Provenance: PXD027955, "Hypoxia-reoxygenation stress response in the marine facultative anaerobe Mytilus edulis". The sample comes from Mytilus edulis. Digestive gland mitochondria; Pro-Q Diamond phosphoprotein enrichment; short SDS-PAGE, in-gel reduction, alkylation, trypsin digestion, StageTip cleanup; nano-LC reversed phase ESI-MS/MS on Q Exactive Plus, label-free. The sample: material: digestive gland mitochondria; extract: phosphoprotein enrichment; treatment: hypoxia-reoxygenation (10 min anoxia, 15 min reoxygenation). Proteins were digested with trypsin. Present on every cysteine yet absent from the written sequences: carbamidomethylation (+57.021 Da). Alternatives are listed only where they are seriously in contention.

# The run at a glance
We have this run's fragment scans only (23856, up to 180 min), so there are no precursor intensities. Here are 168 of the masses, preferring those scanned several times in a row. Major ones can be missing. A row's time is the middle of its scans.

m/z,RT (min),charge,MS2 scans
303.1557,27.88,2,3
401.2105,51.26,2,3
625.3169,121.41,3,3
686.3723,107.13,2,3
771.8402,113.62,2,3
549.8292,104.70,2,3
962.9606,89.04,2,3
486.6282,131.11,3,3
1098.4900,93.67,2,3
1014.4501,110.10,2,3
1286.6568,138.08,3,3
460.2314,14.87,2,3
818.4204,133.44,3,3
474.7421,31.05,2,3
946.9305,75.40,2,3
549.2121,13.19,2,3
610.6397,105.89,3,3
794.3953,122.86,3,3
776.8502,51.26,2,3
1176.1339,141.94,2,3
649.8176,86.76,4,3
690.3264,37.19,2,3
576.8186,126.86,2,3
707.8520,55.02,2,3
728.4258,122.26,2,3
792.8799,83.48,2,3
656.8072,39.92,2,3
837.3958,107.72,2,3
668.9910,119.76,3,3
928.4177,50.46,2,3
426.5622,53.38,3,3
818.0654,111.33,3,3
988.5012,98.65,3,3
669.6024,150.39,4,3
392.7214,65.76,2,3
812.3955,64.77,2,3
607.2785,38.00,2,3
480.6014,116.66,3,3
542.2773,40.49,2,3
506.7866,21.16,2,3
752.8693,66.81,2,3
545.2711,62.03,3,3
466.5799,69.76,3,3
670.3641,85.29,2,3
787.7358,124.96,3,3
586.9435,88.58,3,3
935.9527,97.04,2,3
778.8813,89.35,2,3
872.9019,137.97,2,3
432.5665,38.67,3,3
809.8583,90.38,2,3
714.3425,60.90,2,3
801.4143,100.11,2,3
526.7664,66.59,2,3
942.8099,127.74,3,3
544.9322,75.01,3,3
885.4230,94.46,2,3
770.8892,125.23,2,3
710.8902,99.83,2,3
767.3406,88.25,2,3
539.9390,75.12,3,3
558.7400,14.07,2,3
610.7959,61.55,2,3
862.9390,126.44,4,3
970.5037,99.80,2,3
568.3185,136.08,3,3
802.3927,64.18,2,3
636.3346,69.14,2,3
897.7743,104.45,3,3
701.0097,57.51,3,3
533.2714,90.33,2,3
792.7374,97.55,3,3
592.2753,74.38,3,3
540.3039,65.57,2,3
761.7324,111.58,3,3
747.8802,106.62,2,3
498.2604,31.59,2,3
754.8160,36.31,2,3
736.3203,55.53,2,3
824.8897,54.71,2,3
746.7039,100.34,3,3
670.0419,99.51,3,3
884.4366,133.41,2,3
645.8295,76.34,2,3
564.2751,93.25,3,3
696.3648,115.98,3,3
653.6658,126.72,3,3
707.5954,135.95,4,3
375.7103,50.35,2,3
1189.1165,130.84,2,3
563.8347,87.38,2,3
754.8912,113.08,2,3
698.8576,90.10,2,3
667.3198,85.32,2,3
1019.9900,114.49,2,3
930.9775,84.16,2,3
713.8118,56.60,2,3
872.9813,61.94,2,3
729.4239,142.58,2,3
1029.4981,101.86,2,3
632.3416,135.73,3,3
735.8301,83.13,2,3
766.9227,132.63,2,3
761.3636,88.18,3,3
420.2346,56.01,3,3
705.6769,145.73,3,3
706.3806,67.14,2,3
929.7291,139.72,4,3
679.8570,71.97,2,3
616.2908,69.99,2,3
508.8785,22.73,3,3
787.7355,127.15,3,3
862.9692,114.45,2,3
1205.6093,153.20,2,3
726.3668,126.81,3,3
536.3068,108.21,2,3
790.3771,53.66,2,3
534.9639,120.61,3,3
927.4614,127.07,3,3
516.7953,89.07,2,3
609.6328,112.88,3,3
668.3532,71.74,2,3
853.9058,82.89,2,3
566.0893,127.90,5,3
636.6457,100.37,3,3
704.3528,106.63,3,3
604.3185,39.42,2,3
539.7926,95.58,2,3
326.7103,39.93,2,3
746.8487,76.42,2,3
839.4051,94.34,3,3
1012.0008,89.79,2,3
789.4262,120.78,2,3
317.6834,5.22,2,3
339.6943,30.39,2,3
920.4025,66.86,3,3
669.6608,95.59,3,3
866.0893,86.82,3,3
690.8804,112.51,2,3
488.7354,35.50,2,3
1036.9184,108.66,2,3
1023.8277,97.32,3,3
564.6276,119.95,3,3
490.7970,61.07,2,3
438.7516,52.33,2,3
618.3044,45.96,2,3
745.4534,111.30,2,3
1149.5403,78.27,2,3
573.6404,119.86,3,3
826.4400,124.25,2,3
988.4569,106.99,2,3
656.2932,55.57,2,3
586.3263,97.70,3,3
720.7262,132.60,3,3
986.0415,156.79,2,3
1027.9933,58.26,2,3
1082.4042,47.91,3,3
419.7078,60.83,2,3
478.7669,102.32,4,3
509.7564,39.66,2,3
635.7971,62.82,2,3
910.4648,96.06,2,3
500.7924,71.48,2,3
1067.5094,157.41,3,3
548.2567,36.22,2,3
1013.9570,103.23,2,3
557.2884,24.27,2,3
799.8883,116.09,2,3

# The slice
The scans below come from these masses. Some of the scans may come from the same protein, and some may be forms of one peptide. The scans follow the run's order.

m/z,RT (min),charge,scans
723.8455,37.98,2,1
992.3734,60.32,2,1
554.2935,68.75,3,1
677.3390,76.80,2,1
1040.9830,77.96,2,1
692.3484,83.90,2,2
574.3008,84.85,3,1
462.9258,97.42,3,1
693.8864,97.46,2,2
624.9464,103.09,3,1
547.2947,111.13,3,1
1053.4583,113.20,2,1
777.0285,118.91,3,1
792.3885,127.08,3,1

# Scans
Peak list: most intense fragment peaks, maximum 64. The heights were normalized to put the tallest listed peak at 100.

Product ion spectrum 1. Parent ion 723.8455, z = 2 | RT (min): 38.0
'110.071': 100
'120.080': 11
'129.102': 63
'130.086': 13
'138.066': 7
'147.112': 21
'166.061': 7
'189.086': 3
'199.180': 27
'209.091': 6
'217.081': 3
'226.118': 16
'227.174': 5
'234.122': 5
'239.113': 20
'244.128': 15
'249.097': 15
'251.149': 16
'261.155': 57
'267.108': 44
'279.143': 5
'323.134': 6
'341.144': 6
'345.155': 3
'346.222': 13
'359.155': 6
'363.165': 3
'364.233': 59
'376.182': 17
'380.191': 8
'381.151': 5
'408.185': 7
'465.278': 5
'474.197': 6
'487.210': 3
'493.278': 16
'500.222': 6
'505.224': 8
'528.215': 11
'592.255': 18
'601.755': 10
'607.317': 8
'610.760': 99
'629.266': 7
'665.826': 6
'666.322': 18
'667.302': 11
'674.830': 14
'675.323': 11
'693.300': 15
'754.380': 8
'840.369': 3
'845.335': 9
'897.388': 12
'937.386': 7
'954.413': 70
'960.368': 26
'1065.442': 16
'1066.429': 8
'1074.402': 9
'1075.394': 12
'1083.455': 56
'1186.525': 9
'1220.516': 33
Matched peaks: 110.071: H immonium | 120.080: F immonium | 129.102: y(1)-18 | 130.086: y(1)-17 | 147.112: y(1) | 189.086: int TS | 199.180: a(2) | 217.081: int SE | 227.174: b(2) | 239.113: int HE-28 | 244.128: y(2)-17 | 249.097: int HE-18 | 251.149: int IH | 261.155: y(2) | 267.108: int HE | 346.222: b(3)-18 | 359.155: y(3)-17 | 363.165: int GGFT | 364.233: b(3) | 376.182: y(3) | 380.191: int IHE | 381.151: int HEGG | 465.278: a(4) | 487.210: y(4)-18 | 493.278: b(4) | 505.224: y(4) | 592.255: y(5) | 601.755: y(11)-18^2+ | 607.317: b(6) | 610.760: y(11)^2+ | 667.302: y(12)^2+ | 693.300: y(6) | 754.380: b(7) | 840.369: y(7) | 897.388: y(8) | 937.386: y(9)-17 | 954.413: y(9) | 1065.442: y(10)-18 | 1066.429: y(10)-17 | 1083.455: y(10) | 1186.525: b(11) | 1220.516: y(11)
Match: IIHEGGFTSEDNK, 99%
From: GNAO (MEDL_18185, A0A8S3RAD4)

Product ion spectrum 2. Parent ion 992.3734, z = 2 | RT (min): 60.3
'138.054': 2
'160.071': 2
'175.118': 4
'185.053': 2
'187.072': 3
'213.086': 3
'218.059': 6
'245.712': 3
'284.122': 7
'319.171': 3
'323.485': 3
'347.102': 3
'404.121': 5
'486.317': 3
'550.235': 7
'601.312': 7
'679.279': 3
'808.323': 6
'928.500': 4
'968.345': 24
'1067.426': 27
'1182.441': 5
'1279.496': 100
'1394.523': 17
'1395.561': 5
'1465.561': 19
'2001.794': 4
Matched peaks: 175.118: y(1) | 185.053: b(2)-18 | 213.086: int DP | 218.059: int GC | 284.122: b(3)-18 | 319.171: y(3) | 347.102: int CAD | 404.121: int GCAD | 550.235: y(5) | 679.279: y(6) | 808.323: y(7) | 968.345: y(8) | 1067.426: y(9) | 1182.441: y(10) | 1279.496: y(11) | 1394.523: y(12) | 1465.561: y(13)
Match: DSVGCADPDVCEEACGSR, 99%
From: Sodium/glucose cotransporter 4 (MEDL_7989, A0A8S3QBX6)

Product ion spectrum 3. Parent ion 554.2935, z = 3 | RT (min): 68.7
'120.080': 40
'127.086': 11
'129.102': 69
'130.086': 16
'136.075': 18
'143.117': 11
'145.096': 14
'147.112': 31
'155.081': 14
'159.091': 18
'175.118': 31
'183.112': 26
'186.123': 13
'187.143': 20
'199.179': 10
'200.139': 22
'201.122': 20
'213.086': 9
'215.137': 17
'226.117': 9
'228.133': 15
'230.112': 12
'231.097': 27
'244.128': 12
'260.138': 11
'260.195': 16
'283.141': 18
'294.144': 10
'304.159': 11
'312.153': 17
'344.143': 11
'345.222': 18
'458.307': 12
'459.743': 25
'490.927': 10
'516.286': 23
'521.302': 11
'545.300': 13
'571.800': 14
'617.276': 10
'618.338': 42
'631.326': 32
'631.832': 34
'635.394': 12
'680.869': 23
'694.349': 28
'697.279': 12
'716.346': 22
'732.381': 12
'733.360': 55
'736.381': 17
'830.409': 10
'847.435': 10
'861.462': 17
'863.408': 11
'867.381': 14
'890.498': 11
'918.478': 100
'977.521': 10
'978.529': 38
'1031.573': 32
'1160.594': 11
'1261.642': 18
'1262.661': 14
Matched peaks: 145.096: a(2) | 155.081: b(2)-18 | 175.118: y(1) | 183.112: int VT-18 | 186.123: int GK | 200.139: int QV-28 | 201.122: int VT | 213.086: int TE-18 | 228.133: int QV | 230.112: int TQ | 231.097: int TE | 244.128: int KD | 283.141: b(3)-18 | 345.222: y(3) | 458.307: y(4) | 459.743: y(8)^2+ | 516.286: y(9)^2+ | 571.800: y(10)-18^2+ | 618.338: y(5) | 631.326: y(11)^2+ | 631.832: y(11)^2+ isotope | 680.869: y(12)^2+ | 716.346: y(6)-17 | 733.360: y(6) | 736.381: y(13)-17^2+ | 861.462: y(7) | 918.478: y(8) | 1031.573: y(9) | 1160.594: y(10) | 1261.642: y(11)
Match: ATQVTEIGKDCIGLR, 99%
From: Coatomer subunit alpha (MEDL_38556, A0A8S3T263)

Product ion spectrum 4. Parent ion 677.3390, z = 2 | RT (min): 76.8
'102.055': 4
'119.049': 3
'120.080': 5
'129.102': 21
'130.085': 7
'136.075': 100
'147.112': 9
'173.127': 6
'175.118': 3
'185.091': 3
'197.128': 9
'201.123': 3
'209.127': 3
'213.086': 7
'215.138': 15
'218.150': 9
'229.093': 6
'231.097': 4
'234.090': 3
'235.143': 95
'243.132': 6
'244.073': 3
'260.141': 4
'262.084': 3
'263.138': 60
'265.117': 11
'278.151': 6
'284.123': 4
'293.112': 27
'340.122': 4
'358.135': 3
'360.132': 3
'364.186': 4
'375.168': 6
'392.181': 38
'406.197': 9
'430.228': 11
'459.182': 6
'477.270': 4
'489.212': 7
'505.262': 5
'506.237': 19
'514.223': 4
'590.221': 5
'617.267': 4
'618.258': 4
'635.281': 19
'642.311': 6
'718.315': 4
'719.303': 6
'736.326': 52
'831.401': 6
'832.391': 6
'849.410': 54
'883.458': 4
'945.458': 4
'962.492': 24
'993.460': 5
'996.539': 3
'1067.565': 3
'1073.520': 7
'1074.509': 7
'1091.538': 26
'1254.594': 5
Matched peaks: 102.055: E immonium | 129.102: y(1)-18 | 130.085: y(1)-17 | 136.075: Y immonium | 147.112: y(1) | 197.128: int LT-18 | 213.086: int TE-18 | 215.138: int LT | 229.093: int NN | 231.097: int TE | 235.143: a(2) | 243.132: int EI | 260.141: y(2)-18 | 263.138: b(2) | 265.117: int YE-28 | 278.151: y(2) | 293.112: int YE | 340.122: int ENN-18 | 358.135: int ENN | 360.132: int NNM | 364.186: a(3) | 375.168: y(3)-17 | 392.181: b(3) | 406.197: int YEI | 459.182: int TENN | 477.270: a(4) | 489.212: y(4)-17 | 505.262: b(4) | 506.237: y(4) | 617.267: y(5)-18 | 618.258: y(5)-17 | 635.281: y(5) | 718.315: y(6)-18 | 719.303: y(6)-17 | 736.326: y(6) | 831.401: y(7)-18 | 832.391: y(7)-17 | 849.410: y(7) | 945.458: b(8)-17 | 962.492: b(8) | 1073.520: y(9)-18 | 1074.509: y(9)-17 | 1091.538: y(9) | 1254.594: y(10)
Match: VYEILTENNMK, 99%
From: Elongation factor Ts, mitochondrial (MEDL_53439, A0A8S3U5U0)

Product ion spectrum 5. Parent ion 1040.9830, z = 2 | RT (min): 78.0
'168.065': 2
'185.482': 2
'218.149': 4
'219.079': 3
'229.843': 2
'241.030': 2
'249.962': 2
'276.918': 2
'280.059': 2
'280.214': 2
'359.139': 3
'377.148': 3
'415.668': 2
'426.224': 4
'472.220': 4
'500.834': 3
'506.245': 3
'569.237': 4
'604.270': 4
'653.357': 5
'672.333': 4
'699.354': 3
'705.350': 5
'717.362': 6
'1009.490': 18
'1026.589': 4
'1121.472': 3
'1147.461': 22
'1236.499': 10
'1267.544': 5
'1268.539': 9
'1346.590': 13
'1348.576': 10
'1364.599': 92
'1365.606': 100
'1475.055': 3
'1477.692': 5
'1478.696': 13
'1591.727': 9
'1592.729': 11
Matched peaks: 218.149: y(2) | 219.079: b(2) | 359.139: b(4)-18 | 377.148: b(4) | 472.220: b(5)-18 | 604.270: b(6) | 653.357: b(7)-64 | 699.354: b(7)-18 | 705.350: y(6) | 717.362: b(7) | 1267.544: y(11) | 1346.590: y(12)-18 | 1364.599: y(12) | 1365.606: y(12) isotope | 1477.692: y(13) | 1591.727: y(14) | 1592.729: y(14) isotope
Match: AM(ox)GTLNIPFGENDRESDAK, 90%
From: GNAO (MEDL_18185, A0A8S3RAD4)

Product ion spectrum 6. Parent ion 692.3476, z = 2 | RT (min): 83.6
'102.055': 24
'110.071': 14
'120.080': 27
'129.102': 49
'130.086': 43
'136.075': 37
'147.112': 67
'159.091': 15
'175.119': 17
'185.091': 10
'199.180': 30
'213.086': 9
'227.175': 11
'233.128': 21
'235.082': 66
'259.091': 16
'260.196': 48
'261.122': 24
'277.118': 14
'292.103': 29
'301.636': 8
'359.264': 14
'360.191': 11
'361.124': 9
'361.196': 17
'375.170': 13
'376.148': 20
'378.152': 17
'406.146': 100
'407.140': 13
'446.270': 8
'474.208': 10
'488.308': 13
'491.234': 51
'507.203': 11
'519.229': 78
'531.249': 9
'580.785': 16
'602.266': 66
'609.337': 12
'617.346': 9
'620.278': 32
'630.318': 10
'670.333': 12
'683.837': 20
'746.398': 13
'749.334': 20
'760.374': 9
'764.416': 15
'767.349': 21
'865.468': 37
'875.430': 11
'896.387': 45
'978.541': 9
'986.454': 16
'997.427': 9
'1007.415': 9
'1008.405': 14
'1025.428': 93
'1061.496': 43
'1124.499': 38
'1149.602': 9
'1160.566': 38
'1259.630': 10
Matched peaks: 102.055: E immonium | 110.071: H immonium | 120.080: F immonium | 129.102: y(1)-18 | 130.086: y(1)-17 | 147.112: y(1) | 235.082: b(2) | 259.091: int EE | 260.196: y(2) | 277.118: int FE | 292.103: b(3) | 301.636: b(6)-18^2+ | 359.264: y(3) | 375.170: b(7)-18^2+ | 378.152: a(4) | 406.146: b(4) | 488.308: y(4) | 491.234: a(5) | 519.229: b(5) | 602.266: b(6)-18 | 617.346: y(5) | 620.278: b(6) | 683.837: precursor-17^2+ | 749.334: b(7)-18 | 764.416: y(6) | 767.349: b(7) | 865.468: y(7) | 896.387: b(8) | 978.541: y(8) | 1007.415: b(9)-18 | 1008.405: b(9)-17 | 1025.428: b(9) | 1124.499: b(10) | 1149.602: y(10)
Match: HN(-nh3)GNITFEEVIK, 75%
From: Large ribosomal subunit protein uL11 (MEDL_23283, A0A8S3RQP1), if the peptide is right

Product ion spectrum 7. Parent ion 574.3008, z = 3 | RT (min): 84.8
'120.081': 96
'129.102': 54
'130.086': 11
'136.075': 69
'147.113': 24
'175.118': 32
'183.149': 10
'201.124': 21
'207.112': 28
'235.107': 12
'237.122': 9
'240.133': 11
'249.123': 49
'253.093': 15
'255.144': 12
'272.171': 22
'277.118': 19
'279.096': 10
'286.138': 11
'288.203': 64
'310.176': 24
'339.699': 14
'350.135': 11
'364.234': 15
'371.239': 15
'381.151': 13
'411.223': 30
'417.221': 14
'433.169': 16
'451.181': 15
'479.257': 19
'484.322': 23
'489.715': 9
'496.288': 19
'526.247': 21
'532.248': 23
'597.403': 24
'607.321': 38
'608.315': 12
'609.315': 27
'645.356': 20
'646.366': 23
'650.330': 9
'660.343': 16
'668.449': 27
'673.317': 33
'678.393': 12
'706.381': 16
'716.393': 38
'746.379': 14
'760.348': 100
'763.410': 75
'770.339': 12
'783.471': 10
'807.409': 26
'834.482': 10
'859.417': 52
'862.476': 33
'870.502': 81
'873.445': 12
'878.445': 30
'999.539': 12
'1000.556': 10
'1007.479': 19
Matched peaks: 120.081: F immonium | 129.102: y(1)-18 | 130.086: y(1)-17 | 136.075: Y immonium | 147.113: y(1) | 207.112: int SF-28 | 235.107: int SF | 240.133: b(4)^2+ | 253.093: int HD | 310.176: y(2) | 350.135: int SFD | 364.234: b(3) | 381.151: int HDQ | 411.223: y(3) | 451.181: int SFDT | 479.257: b(4) | 526.247: y(4) | 607.321: b(5) | 673.317: y(5) | 678.393: a(6) | 706.381: b(6) | 746.379: b(7)-17 | 760.348: y(6) | 763.410: b(7) | 834.482: a(8) | 859.417: y(7) | 862.476: b(8)
Match: LLHDQVGVVSFDTYK, 99%
From: Coatomer subunit alpha (MEDL_38556, A0A8S3T263)

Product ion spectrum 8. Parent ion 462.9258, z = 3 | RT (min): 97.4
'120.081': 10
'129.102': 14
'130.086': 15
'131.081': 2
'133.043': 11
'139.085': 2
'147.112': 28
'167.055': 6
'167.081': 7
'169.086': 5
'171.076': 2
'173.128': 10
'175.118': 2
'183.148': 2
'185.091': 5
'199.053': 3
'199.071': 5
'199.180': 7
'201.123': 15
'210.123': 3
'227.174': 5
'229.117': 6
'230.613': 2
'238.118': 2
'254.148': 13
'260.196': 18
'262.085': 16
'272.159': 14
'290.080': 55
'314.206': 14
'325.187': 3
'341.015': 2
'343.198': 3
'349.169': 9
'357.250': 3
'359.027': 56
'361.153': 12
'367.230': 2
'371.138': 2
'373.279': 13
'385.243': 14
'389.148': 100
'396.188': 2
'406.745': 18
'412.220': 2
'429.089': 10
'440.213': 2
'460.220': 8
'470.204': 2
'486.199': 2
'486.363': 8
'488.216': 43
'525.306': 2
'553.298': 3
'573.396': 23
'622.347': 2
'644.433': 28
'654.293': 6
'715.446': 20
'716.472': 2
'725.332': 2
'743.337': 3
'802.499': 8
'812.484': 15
Matched peaks: 129.102: y(1)-18 | 130.086: y(1)-17 | 133.043: a(1) | 147.112: y(1) | 167.081: int PS-18 | 173.128: int SL-28 | 185.091: int PS | 199.180: int LL-28 | 201.123: int SL | 227.174: int LL | 229.117: int EV | 254.148: int ASL-18 | 260.196: y(2) | 262.085: a(2) | 272.159: int ASL | 290.080: b(2) | 314.206: y(6)-17^2+ | 343.198: int AASL | 361.153: a(3) | 371.138: b(3)-18 | 373.279: y(3) | 385.243: int ASLL | 389.148: b(3) | 460.220: a(4) | 470.204: b(4)-18 | 486.363: y(4) | 488.216: b(4) | 573.396: y(5) | 644.433: y(6) | 654.293: b(6)-18 | 725.332: b(7)-18 | 743.337: b(7) | 802.499: y(8)
Match: CEVVPSAASLLIK, 99%
From: Large ribosomal subunit protein uL11 (MEDL_23283, A0A8S3RQP1)

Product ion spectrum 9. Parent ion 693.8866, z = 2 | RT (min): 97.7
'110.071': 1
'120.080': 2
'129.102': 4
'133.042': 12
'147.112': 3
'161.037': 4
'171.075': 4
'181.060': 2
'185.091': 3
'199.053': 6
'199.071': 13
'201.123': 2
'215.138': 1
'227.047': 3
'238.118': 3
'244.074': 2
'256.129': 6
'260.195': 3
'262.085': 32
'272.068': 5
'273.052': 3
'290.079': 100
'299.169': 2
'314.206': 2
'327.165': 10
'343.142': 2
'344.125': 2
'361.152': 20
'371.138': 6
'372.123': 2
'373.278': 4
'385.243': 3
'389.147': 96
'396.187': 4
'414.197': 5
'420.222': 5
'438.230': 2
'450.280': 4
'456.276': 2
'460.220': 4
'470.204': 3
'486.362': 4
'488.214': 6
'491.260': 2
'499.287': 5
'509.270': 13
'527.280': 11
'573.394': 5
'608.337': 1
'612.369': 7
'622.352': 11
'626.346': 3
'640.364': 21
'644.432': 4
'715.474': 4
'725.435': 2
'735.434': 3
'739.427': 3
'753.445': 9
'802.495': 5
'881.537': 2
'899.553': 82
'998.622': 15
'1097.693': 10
Same neutral mass as scan 8, in a different charge state and at about the same time. The peaks in common include scan 8's b(4), y(1), y(2), y(3), y(4), y(5), y(6) and y(8).
Matched peaks: 129.102: y(1)-18 | 133.042: a(1) | 147.112: y(1) | 185.091: int PS | 201.123: int SL | 238.118: int PSA-18 | 256.129: int PSA | 260.195: y(2) | 262.085: a(2) | 272.068: b(2)-18 | 290.079: b(2) | 314.206: y(6)-17^2+ | 327.165: int PSAA | 361.152: a(3) | 371.138: b(3)-18 | 373.278: y(3) | 385.243: int ASLL | 389.147: b(3) | 414.197: int PSAAS | 450.280: y(9)^2+ | 460.220: a(4) | 470.204: b(4)-18 | 486.362: y(4) | 488.214: b(4) | 527.280: int PSAASL | 573.394: y(5) | 644.432: y(6) | 715.474: y(7) | 802.495: y(8) | 881.537: y(9)-18 | 899.553: y(9) | 998.622: y(10) | 1097.693: y(11)
Match: CEVVPSAASLLIK, 99%
From: Large ribosomal subunit protein uL11 (MEDL_23283, A0A8S3RQP1)

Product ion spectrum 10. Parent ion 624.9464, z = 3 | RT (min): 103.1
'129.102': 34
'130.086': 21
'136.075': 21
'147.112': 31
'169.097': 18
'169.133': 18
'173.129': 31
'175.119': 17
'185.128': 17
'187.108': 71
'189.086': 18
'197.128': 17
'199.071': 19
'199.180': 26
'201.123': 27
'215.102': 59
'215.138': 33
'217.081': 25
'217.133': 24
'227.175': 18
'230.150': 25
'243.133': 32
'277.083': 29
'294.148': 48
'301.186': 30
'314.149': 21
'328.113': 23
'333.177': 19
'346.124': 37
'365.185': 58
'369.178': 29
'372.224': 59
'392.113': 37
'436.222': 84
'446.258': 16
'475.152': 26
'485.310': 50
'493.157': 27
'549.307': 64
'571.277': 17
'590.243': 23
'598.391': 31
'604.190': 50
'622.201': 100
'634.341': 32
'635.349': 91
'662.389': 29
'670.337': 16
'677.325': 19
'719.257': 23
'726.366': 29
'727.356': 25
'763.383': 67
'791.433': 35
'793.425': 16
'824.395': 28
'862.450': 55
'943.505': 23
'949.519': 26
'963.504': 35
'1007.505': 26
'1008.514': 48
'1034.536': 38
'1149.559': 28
Matched peaks: 129.102: y(1)-18 | 130.086: y(1)-17 | 147.112: y(1) | 230.150: y(2)-64 | 277.083: b(2) | 294.148: y(2) | 301.186: y(3)-64 | 328.113: b(3)-64 | 346.124: int EDT | 365.185: y(3) | 372.224: y(4)-64 | 392.113: b(3) | 436.222: y(4) | 475.152: b(4)-18 | 485.310: y(5)-64 | 493.157: b(4) | 549.307: y(5) | 590.243: int PFSEE | 598.391: y(6)-64 | 604.190: b(5)-18 | 622.201: b(5) | 662.389: y(6) | 719.257: b(6) | 791.433: y(7) | 943.505: y(9)-64 | 1007.505: y(9)
Match: M(ox)EDTEPFSEELLAAM(ox)K, 99%
From: GNAO (MEDL_18185, A0A8S3RAD4)

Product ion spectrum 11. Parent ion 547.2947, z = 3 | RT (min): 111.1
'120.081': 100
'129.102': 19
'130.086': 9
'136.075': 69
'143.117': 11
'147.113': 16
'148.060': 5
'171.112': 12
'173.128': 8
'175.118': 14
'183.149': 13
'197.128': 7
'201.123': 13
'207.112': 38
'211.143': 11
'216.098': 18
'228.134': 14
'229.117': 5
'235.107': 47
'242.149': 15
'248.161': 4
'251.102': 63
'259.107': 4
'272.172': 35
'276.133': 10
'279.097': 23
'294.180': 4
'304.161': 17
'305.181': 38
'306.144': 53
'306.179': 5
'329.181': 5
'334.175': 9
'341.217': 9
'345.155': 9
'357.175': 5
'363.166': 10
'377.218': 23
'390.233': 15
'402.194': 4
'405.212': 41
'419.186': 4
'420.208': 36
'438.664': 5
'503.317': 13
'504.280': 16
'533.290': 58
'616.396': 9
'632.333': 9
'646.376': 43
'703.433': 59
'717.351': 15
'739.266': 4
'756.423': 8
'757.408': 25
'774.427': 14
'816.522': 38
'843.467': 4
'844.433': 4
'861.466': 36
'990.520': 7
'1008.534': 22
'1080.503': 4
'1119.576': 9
Matched peaks: 120.081: F immonium | 129.102: y(1)-18 | 130.086: y(1)-17 | 136.075: Y immonium | 143.117: int AV-28 | 147.113: y(1) | 171.112: int AV | 201.123: int IN(deam)-28 | 207.112: a(2) | 216.098: int SQ | 228.134: int VQ | 229.117: int IN(deam) | 235.107: b(2) | 242.149: int QI | 248.161: y(2) | 276.133: int QF | 305.181: y(3) | 306.144: b(3) | 329.181: int SQI | 341.217: int AAVV | 345.155: int QFS-18 | 363.166: int QFS | 377.218: a(4) | 402.194: y(4)-18 | 405.212: b(4) | 420.208: y(4) | 504.280: b(5) | 533.290: y(5) | 632.333: b(6) | 646.376: y(6) | 756.423: y(7)-18 | 757.408: y(7)-17 | 774.427: y(7) | 844.433: y(8)-17 | 861.466: y(8) | 990.520: y(9)-18 | 1008.534: y(9)
Match: YAAVVQFSQIIN(deam)GTK, 99%
From: Elongation factor Ts, mitochondrial (MEDL_53439, A0A8S3U5U0)

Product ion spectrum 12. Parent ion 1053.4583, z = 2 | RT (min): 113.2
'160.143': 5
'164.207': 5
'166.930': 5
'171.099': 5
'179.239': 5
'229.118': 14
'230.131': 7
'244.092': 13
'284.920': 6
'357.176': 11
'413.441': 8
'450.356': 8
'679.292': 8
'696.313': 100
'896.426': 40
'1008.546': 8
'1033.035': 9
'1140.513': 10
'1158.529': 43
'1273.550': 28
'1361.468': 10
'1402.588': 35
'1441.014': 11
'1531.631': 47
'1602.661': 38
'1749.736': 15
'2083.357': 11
Matched peaks: 229.118: b(2) | 244.092: int DQ | 357.176: b(3) | 679.292: y(5)-17 | 696.313: y(5) | 896.426: y(7) | 1140.513: y(9)-18 | 1158.529: y(9) | 1273.550: y(10) | 1402.588: y(11) | 1531.631: y(12) | 1602.661: y(13) | 1749.736: y(14)
Match: LDQFAEEDFDSLPCYTR, 99%
From: Sodium/glucose cotransporter 4 (MEDL_7989, A0A8S3QBX6)

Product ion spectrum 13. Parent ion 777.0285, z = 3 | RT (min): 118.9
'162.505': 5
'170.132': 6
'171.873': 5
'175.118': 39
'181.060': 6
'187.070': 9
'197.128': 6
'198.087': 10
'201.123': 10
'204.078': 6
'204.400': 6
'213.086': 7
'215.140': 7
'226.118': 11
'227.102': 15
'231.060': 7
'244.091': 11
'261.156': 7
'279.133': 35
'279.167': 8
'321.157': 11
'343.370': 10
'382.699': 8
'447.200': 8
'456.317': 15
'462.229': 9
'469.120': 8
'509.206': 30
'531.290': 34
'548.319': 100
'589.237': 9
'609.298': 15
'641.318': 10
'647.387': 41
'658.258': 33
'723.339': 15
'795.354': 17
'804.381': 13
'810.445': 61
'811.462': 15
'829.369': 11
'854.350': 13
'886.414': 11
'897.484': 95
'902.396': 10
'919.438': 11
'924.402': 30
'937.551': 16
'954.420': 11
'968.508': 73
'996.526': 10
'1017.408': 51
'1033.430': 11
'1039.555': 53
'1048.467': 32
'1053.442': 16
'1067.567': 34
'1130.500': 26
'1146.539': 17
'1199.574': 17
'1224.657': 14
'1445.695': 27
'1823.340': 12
Matched peaks: 175.118: y(1) | 197.128: int VP | 244.091: int DQ | 321.157: y(2)-17 | 509.206: b(8)^2+ | 531.290: y(4)-17 | 548.319: y(4) | 647.387: y(5) | 658.258: b(5) | 810.445: y(6) | 897.484: y(7) | 902.396: b(7) | 968.508: y(8) | 1017.408: b(8) | 1039.555: y(9) | 1130.500: b(9) | 1199.574: y(10)
Match: YDQHNPFDICAASYVPIYR, 99%
From: Coatomer subunit alpha (MEDL_38556, A0A8S3T263)

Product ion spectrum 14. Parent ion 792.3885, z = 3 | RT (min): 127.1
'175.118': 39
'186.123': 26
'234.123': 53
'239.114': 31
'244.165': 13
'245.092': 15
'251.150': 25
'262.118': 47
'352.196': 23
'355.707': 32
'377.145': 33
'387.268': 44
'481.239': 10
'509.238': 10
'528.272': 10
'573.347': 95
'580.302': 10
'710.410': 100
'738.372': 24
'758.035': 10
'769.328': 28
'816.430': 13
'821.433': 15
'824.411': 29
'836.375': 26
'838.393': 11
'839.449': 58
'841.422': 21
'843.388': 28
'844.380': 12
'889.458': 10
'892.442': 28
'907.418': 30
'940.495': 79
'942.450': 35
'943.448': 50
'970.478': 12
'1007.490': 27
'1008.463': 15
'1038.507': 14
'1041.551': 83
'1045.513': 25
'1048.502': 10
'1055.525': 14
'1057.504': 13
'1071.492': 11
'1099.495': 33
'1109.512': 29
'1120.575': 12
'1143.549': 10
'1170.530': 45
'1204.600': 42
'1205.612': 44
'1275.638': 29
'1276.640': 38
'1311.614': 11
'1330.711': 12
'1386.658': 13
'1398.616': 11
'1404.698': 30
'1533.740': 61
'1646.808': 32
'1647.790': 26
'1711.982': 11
Matched peaks: -
Match: none found

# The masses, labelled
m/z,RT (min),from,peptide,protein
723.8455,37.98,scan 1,IIHEGGFTSEDNK,GNAO (A0A8S3RAD4)
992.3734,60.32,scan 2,DSVGCADPDVCEEACGSR,Sodium/glucose cotransporter 4 (A0A8S3QBX6)
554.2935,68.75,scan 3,ATQVTEIGKDCIGLR,Coatomer subunit alpha (A0A8S3T263)
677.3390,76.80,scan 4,VYEILTENNMK,"Elongation factor Ts, mitochondrial (A0A8S3U5U0)"
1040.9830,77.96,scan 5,AM(ox)GTLNIPFGENDRESDAK,GNAO (A0A8S3RAD4)
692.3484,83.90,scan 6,HN(-nh3)GNITFEEVIK (uncertain),"Large ribosomal subunit protein uL11 (A0A8S3RQP1), if the peptide is right"
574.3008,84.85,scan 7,LLHDQVGVVSFDTYK,Coatomer subunit alpha (A0A8S3T263)
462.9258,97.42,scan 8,CEVVPSAASLLIK,Large ribosomal subunit protein uL11 (A0A8S3RQP1)
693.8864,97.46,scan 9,CEVVPSAASLLIK,Large ribosomal subunit protein uL11 (A0A8S3RQP1)
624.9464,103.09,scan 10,M(ox)EDTEPFSEELLAAM(ox)K,GNAO (A0A8S3RAD4)
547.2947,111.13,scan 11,YAAVVQFSQIIN(deam)GTK,"Elongation factor Ts, mitochondrial (A0A8S3U5U0)"
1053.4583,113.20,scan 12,LDQFAEEDFDSLPCYTR,Sodium/glucose cotransporter 4 (A0A8S3QBX6)
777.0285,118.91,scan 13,YDQHNPFDICAASYVPIYR,Coatomer subunit alpha (A0A8S3T263)
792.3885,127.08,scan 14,unassigned,-

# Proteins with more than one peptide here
- Scans 1, 5 and 10: 3 peptides of GNAO (MEDL_18185, A0A8S3RAD4). These scans cover residues 55-67, 87-105 and 114-129 of its 354 residues.
- Scans 2 and 12: 2 peptides of Sodium/glucose cotransporter 4 (MEDL_7989, A0A8S3QBX6). These scans cover residues 133-150 and 406-422 of its 483 residues.
- Scans 3, 7 and 13: 3 peptides of Coatomer subunit alpha (MEDL_38556, A0A8S3T263). These scans cover residues 943-957, 1161-1179 and 1204-1218 of its 1225 residues.
- Scans 4 and 11: 2 peptides of Elongation factor Ts, mitochondrial (MEDL_53439, A0A8S3U5U0). These scans cover residues 821-835 and 935-945 of its 972 residues.